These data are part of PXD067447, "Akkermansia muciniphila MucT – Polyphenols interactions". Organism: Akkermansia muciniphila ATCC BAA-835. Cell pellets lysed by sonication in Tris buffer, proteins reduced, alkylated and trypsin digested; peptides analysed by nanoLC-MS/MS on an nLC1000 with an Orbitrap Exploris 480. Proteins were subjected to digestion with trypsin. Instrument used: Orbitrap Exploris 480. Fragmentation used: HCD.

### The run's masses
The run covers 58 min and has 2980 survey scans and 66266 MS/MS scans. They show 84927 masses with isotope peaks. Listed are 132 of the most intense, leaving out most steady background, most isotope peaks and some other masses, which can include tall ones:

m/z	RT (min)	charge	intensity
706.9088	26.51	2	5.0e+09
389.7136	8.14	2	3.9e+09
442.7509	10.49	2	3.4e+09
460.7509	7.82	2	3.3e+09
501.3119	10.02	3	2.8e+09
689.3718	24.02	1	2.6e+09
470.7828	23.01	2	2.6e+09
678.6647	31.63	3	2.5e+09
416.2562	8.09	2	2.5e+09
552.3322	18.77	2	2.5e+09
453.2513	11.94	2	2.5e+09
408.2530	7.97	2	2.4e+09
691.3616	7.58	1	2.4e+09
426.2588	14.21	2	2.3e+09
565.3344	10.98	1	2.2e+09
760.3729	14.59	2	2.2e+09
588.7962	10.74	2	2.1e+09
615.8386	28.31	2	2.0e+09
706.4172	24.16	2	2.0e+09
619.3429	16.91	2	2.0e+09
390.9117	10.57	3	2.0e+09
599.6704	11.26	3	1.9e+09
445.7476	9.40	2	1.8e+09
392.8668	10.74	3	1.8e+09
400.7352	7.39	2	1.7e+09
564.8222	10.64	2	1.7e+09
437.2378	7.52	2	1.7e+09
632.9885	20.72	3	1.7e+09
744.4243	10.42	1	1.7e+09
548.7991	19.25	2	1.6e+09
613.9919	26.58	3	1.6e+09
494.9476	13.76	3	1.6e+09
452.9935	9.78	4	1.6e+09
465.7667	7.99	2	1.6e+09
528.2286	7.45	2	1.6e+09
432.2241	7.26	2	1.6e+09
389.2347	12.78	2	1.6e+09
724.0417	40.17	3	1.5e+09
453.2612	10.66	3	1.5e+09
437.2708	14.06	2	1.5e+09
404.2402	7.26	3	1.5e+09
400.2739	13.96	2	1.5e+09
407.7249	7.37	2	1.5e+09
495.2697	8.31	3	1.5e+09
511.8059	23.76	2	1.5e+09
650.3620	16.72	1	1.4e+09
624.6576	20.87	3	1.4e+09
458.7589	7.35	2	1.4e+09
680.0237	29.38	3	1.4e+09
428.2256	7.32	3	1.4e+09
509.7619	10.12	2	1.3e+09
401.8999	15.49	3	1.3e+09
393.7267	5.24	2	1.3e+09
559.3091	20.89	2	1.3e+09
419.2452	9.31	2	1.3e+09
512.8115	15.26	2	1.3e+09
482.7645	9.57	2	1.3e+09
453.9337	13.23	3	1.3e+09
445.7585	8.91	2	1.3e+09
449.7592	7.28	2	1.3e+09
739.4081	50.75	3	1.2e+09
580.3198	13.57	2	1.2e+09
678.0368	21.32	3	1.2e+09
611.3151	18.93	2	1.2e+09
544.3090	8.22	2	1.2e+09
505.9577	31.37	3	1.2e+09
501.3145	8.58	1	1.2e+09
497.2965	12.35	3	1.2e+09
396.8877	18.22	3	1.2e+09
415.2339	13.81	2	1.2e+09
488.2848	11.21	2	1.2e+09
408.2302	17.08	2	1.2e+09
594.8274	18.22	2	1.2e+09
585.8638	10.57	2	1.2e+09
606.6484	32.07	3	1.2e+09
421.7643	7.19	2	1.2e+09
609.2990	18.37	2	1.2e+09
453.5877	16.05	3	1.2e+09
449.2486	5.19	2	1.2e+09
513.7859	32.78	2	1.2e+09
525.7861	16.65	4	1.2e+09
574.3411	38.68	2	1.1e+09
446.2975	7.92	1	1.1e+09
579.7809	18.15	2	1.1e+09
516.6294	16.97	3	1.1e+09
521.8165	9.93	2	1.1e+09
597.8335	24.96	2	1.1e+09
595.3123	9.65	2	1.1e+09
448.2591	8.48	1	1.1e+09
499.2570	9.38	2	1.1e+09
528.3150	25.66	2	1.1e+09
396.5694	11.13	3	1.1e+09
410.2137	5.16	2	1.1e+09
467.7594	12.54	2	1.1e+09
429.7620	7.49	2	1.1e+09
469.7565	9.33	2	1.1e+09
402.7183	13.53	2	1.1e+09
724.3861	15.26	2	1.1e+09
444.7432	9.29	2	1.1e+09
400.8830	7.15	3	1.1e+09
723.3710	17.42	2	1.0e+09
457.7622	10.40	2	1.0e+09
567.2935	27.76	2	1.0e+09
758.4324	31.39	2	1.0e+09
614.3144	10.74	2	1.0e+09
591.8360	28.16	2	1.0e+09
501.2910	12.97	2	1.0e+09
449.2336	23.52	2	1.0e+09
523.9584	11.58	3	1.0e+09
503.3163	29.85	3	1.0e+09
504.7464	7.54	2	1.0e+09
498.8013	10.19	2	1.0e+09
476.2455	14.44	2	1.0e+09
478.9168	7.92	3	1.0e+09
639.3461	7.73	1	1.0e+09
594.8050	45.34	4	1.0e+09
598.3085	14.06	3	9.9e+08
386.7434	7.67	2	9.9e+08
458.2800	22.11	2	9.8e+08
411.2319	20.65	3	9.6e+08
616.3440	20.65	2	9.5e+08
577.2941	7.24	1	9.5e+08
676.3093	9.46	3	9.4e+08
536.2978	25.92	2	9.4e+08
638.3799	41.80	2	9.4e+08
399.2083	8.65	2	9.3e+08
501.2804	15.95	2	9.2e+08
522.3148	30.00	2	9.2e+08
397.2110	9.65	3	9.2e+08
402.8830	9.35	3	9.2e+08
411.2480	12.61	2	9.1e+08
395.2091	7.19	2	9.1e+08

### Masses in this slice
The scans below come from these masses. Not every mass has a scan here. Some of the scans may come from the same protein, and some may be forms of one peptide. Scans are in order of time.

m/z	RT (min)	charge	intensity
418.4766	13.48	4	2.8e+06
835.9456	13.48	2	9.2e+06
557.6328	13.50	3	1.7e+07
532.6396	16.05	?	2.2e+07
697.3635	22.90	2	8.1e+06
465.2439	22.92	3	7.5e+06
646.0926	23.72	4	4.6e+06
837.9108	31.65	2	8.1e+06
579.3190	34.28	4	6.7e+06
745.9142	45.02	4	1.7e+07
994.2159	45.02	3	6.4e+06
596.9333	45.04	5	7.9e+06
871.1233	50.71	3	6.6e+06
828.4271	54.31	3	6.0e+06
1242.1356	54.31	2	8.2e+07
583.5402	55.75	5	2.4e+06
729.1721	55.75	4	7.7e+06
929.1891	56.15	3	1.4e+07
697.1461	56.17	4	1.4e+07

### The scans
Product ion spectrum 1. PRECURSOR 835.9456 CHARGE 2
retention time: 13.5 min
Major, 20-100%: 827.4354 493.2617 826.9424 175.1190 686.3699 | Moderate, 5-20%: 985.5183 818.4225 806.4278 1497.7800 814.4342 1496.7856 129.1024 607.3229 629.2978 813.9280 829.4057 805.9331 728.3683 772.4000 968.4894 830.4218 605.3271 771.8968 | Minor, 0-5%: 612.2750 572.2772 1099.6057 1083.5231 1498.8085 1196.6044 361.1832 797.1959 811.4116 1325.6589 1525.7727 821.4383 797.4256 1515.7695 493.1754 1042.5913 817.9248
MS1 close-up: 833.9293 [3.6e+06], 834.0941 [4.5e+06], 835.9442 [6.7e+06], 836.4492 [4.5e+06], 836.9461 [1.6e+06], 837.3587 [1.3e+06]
Matched peaks: y1 175.1190; y3 361.1832; y5 572.2772; y6 629.2978; y7 728.3683; y8 829.4057; y9 985.5183; y9++ 493.2617; y11++ 607.3229; y14++ 771.8968; b6 686.3699; b9 1042.5913; b10 1099.6057; b14 1496.7856; y6-NH3 612.2750; y8-H2O 811.4116; y9-NH3 968.4894; y10-NH3 1083.5231; y11-NH3 1196.6044; y12-NH3 1325.6589; y14-NH3 1525.7727; parent-H2O++ 826.9424; parent-NH3++ 827.4354; y14++ 13C 772.4000; b14 13C 1497.7800
Hits:
  KSIELDRTVGPNGER | very strong, 99%

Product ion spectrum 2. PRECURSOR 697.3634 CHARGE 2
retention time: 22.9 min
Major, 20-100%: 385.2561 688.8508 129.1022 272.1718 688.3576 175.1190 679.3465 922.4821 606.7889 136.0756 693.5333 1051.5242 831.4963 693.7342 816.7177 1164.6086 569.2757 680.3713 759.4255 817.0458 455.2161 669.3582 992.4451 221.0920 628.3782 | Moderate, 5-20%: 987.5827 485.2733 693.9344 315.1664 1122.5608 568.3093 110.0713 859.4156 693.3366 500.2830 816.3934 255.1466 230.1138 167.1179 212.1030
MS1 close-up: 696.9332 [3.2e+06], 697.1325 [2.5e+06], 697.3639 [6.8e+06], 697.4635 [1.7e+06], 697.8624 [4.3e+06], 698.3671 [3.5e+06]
Matched peaks: y1 175.1190; y3 385.2561; y4 500.2830; y5 628.3782; y6 759.4255; y7 922.4821; y8 1051.5242; y9 1164.6086; b2 230.1138; b2-H2O 212.1030; b4-NH3 455.2161; b8-NH3 992.4451; parent-H2O++ 688.3576; parent-NH3++ 688.8508; Imm-Y 136.0756
Hits:
  QTLEYMKDPIR | very strong, 98%

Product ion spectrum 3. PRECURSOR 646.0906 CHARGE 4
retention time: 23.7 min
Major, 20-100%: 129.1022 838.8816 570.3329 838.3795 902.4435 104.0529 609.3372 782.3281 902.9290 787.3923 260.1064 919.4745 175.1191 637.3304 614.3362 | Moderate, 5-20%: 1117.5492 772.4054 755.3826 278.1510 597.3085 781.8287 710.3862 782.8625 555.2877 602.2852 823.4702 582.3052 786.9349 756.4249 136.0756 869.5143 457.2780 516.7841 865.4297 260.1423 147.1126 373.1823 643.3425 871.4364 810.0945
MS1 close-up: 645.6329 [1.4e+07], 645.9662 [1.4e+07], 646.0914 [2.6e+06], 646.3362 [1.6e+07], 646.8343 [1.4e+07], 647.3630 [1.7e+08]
Matched peaks: y1 147.1126; y5 609.3372; y6 710.3862; y7 823.4702; y1-H2O 129.1022; b13-NH3++ 787.3923; b15-NH3++ 871.4364; Imm-M 104.0529; Imm-Y 136.0756
Hits:
  QTLEYMKDPIRTNPALTPEHVK | weak, 60%
  other | weak, 40%

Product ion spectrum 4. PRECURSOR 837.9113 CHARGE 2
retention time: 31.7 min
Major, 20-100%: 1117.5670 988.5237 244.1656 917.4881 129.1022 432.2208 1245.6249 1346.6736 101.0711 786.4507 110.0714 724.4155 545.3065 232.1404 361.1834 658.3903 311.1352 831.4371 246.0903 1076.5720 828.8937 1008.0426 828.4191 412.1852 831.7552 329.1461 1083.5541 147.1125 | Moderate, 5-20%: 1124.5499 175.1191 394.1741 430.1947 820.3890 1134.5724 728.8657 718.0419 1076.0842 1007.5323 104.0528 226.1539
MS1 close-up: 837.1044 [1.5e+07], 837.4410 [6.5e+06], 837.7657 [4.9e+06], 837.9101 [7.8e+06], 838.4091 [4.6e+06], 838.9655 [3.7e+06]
Matched peaks: y1 175.1191; y2 232.1404; y3 361.1834; y4 432.2208; y5 545.3065; y6 658.3903; y7 786.4507; y8 917.4881; y9 988.5237; y10 1117.5670; y11 1245.6249; y12 1346.6736; b3 329.1461; b4 430.1947; y13-H2O++ 728.8657; b3-H2O 311.1352; b4-H2O 412.1852; Imm-Q 101.0711; Imm-M 104.0528
Hits:
  EAQTQEAMQLLAEGR | very strong, 99%

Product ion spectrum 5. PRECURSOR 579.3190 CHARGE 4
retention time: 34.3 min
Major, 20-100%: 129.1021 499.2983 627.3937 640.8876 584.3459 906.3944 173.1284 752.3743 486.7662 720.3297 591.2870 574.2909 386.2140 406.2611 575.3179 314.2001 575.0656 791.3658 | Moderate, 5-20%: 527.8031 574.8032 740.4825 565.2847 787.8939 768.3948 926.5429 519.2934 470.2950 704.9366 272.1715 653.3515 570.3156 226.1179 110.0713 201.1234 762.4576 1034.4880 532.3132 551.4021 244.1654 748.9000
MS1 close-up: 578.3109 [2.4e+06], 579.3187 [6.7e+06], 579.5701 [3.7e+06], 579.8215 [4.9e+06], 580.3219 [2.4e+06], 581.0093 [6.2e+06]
Matched peaks: y2 272.1715; y3 386.2140; y4 499.2983; y5 627.3937; y5++ 314.2001; y6 740.4825; y7++ 406.2611; y8 926.5429; y9++ 527.8031; y10++ 584.3459; y11++ 640.8876; y12++ 704.9366; y12+++ 470.2950; y14+++ 532.3132; b5 591.2870; b6 720.3297; b7 791.3658; b8 906.3944; b9 1034.4880; b10++ 574.2909; b13++ 752.3743; b14++ 787.8939; y9-NH3++ 519.2934; b10-H2O++ 565.2847; a2 129.1021; parent-NH3++++ 575.0656; parent-NH3++++ 13C 575.3179
Hits:
  VGRYDEADKLLQDAIKLNPR | very strong, 99%

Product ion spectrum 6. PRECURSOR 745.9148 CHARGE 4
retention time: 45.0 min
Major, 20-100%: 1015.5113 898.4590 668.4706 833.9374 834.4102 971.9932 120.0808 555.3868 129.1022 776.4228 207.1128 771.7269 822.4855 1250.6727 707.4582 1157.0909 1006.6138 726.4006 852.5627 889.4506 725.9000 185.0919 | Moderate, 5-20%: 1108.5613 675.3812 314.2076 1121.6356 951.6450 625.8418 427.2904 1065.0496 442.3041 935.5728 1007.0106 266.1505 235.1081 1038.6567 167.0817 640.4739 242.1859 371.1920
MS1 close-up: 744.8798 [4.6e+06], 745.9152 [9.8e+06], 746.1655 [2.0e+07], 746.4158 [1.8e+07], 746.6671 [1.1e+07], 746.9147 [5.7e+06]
Matched peaks: y5 707.4582; y6 822.4855; y7 935.5728; y8 1006.6138; y9 1121.6356; y10 1250.6727; y10++ 625.8418; y11++ 675.3812; y12++ 725.9000; y13++ 776.4228; y14++ 833.9374; y15++ 898.4590; y16++ 971.9932; y17++ 1015.5113; y18++ 1065.0496; y19++ 1108.5613; y20++ 1157.0909; y20+++ 771.7269; b2 242.1859; b4 442.3041; b5 555.3868; b6 668.4706; b8 852.5627; b10 1038.6567; y1-H2O 129.1022; y15-H2O++ 889.4506; a6 640.4739; internal PS-H2O 167.0817; internal PS 185.0919; internal SF-CO 207.1128; internal SF 235.1081; internal SII 314.2076; internal PSVS 371.1920; internal SIII 427.2904; Imm-F 120.0808; y12++ 13C 726.4006
Hits:
  LKSIIIPSVSFEDTTVEDAIDYLRKK | very strong, 99%

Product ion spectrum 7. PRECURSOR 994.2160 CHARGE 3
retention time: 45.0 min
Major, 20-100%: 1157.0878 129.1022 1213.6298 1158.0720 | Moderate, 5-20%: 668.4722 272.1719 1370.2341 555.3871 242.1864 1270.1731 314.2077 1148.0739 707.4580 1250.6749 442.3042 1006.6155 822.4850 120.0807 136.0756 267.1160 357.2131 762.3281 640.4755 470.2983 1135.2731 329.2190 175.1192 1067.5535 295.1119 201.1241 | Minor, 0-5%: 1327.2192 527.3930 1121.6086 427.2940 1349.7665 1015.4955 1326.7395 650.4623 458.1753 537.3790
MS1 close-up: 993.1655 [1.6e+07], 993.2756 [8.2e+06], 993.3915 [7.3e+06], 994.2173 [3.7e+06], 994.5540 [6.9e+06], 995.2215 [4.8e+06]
The same neutral mass as scan 6, at another charge and at about the same time. The peaks in common include scan 6's b4, b5, b6, y5, y6, y8, y10 and y20++.
Matched peaks: y5 707.4580; y6 822.4850; y8 1006.6155; y10 1250.6749; y20++ 1157.0878; y21++ 1213.6298; y22++ 1270.1731; y24++ 1370.2341; b2 242.1864; b3 329.2190; b4 442.3042; b5 555.3871; b6 668.4722; y1-H2O 129.1022; y20-H2O++ 1148.0739; b5-H2O 537.3790; b6-H2O 650.4623; a5 527.3930; a6 640.4755; internal SI 201.1241; internal SII 314.2077; internal SIII 427.2940; Imm-F 120.0807; Imm-Y 136.0756
Hits:
  LKSIIIPSVSFEDTTVEDAIDYLRKK | strong, 90%

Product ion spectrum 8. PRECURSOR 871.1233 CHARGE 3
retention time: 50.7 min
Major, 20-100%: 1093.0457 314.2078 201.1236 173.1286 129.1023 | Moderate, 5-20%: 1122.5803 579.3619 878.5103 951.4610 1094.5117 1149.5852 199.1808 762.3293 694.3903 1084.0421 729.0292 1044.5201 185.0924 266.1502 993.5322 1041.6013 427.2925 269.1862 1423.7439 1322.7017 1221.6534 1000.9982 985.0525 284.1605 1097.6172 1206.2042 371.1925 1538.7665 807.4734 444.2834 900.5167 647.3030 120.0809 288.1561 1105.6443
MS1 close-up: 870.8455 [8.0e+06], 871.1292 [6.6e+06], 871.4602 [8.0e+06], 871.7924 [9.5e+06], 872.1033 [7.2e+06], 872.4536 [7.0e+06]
Matched peaks: y4 579.3619; y5 694.3903; y6 807.4734; y7 878.5103; y8 993.5322; y9 1122.5803; y10 1221.6534; y11 1322.7017; y12 1423.7439; y13 1538.7665; y16++ 951.4610; y17++ 1000.9982; y18++ 1044.5201; y19++ 1093.0457; y20++ 1149.5852; b2 201.1236; b3 314.2078; b4 427.2925; y1-H2O 129.1023; y19-H2O++ 1084.0421; a2 173.1286; internal PS 185.0924; internal PSV-H2O 266.1502; internal PSV 284.1605; internal PSVS 371.1925; internal PSVSFE 647.3030; Imm-F 120.0809
Hits:
  SIIIPSVSFEDTTVEDAIDYLRK | very strong, 99%

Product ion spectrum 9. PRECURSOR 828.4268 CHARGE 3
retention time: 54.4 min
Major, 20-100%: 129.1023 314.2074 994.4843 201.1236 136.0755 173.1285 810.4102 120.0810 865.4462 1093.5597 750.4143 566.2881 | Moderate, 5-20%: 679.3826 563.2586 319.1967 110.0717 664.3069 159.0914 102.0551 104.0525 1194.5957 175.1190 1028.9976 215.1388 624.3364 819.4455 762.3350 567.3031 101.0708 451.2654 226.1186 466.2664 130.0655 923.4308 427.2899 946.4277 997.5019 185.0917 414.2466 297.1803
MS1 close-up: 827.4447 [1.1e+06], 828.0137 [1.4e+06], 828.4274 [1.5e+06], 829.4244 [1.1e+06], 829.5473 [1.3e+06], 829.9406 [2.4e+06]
Relative to scan 8, the neutral mass is about 128.09 Da lighter. Recurring here: scan 8's b2, b3 and b4. Moved by the same mass: that scan's y4 to 451.2654 (y3 here), y5 to 566.2881 (y4 here), y6 to 679.3826 (y5 here), y7 to 750.4143 (y6 here), y8 to 865.4462 (y7 here).
Matched peaks: y1 175.1190; y3 451.2654; y4 566.2881; y5 679.3826; y6 750.4143; y7 865.4462; y8 994.4843; y9 1093.5597; y10 1194.5957; y18++ 1028.9976; b2 201.1236; b3 314.2074; b4 427.2899; a2 173.1285; internal PS 185.0917; Imm-E 102.0551; Imm-F 120.0810; Imm-Y 136.0755
Hits:
  SIIIPSVSFEDTTVEDAIDYLR | very strong, 99%

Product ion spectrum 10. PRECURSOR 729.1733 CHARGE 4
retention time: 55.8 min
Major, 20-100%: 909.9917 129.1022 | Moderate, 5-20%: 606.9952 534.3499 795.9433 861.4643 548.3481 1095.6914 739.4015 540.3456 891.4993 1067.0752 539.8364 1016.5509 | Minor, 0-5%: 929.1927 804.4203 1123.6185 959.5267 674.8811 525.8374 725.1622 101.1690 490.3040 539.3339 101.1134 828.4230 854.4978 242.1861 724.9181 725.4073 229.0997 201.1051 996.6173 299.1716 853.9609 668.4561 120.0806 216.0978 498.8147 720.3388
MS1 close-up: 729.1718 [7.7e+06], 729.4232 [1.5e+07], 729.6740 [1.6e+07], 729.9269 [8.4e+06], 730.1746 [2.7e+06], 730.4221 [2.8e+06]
Matched peaks: y12++ 674.8811; y13++ 739.4015; y14++ 795.9433; y15++ 861.4643; y16++ 909.9917; y16+++ 606.9952; y17++ 959.5267; y18++ 1016.5509; y19++ 1067.0752; y20++ 1123.6185; y24+++ 891.4993; y25+++ 929.1927; b2 242.1861; b5 540.3456; b9 996.6173; b9++ 498.8147; b10 1095.6914; b10++ 548.3481; b9-NH3++ 490.3040; b10-NH3++ 539.8364; parent-NH3++++ 724.9181; internal PM-CO 201.1051; internal TN 216.0978; internal PM 229.0997; internal IGQ 299.1716; Imm-F 120.0806; parent-NH3++++ 13C 725.1622; parent-NH3++++ 13C2 725.4073
Hits:
  KIGQLKLTNVPMLEVLRFICSNAGLR | very strong, 99%

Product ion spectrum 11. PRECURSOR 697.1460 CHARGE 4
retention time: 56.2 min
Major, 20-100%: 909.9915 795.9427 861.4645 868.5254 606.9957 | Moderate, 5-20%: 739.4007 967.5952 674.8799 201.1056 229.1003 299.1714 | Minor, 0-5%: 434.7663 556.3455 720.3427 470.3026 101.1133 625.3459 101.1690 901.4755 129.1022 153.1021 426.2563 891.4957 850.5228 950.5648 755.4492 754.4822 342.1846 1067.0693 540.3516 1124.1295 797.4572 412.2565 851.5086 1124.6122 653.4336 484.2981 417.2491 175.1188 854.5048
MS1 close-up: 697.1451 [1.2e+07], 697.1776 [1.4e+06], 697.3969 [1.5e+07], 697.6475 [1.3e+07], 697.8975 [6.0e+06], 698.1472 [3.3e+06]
Compared with scan 10, the neutral mass is about 128.11 Da lighter. The peaks in common include that scan's y12++, y13++, y14++, y15++, y16++, y16+++, y19++ and y24+++. Shifted by that mass, divided by the ion's charge: scan 10's b9 to 868.5254 (b8 here), b9++ to 434.7663 (b8++ here), b10 to 967.5952 (b9 here), b10++ to 484.2981 (b9++ here).
Matched peaks: y1 175.1188; y7 720.3427; y11++ 625.3459; y12++ 674.8799; y13++ 739.4007; y14++ 795.9427; y15++ 861.4645; y16++ 909.9915; y16+++ 606.9957; y19++ 1067.0693; y24+++ 891.4957; b3 299.1714; b4 412.2565; b5 540.3516; b6 653.4336; b7 754.4822; b8 868.5254; b8++ 434.7663; b9 967.5952; b9++ 484.2981; y16-NH3++ 901.4755; b2-H2O 153.1021; b8-H2O 850.5228; b8-NH3++ 426.2563; b9-NH3 950.5648; internal PM-CO 201.1056; internal PM 229.1003; internal PML 342.1846
Hits:
  IGQLKLTNVPMLEVLRFICSNAGLR | very strong, 99%

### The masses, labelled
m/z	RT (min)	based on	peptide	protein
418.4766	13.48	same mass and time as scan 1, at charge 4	KSIELDRTVGPNGER	Type II and III secretion system protein (B2UR39)
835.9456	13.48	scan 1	KSIELDRTVGPNGER	Type II and III secretion system protein (B2UR39)
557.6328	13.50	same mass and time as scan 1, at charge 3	KSIELDRTVGPNGER	Type II and III secretion system protein (B2UR39)
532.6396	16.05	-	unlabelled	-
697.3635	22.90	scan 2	QTLEYMKDPIR	Type II and III secretion system protein (B2UR39)
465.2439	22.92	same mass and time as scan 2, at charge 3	QTLEYMKDPIR	Type II and III secretion system protein (B2UR39)
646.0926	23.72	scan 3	QTLEYMKDPIRTNPALTPEHVK (uncertain)	Type II and III secretion system protein (B2UR39), if the peptide is right
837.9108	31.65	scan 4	EAQTQEAMQLLAEGR	Type II and III secretion system protein (B2UR39)
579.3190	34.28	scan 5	VGRYDEADKLLQDAIKLNPR	Type II and III secretion system protein (B2UR39)
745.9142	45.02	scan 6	LKSIIIPSVSFEDTTVEDAIDYLRKK	Type II and III secretion system protein (B2UR39)
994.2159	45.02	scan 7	LKSIIIPSVSFEDTTVEDAIDYLRKK	Type II and III secretion system protein (B2UR39)
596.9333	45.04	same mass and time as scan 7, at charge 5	LKSIIIPSVSFEDTTVEDAIDYLRKK	Type II and III secretion system protein (B2UR39)
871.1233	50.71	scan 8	SIIIPSVSFEDTTVEDAIDYLRK	Type II and III secretion system protein (B2UR39)
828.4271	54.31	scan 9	SIIIPSVSFEDTTVEDAIDYLR	Type II and III secretion system protein (B2UR39)
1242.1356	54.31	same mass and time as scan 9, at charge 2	SIIIPSVSFEDTTVEDAIDYLR	Type II and III secretion system protein (B2UR39)
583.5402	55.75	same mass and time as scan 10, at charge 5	KIGQLKLTNVPMLEVLRFICSNAGLR	Type II and III secretion system protein (B2UR39)
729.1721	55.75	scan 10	KIGQLKLTNVPMLEVLRFICSNAGLR	Type II and III secretion system protein (B2UR39)
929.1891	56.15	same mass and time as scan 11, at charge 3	IGQLKLTNVPMLEVLRFICSNAGLR	Type II and III secretion system protein (B2UR39)
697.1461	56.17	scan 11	IGQLKLTNVPMLEVLRFICSNAGLR	Type II and III secretion system protein (B2UR39)

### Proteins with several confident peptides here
- Scans 1, 2, 4, 5, 6, 7, 8, 9, 10 and 11: 9 peptides of Type II and III secretion system protein (Amuc_1098, B2UR39). These scans cover residues 65-79, 132-151, 158-168, 287-326 and 376-401 of its 907 residues. Scan 3 may belong here too.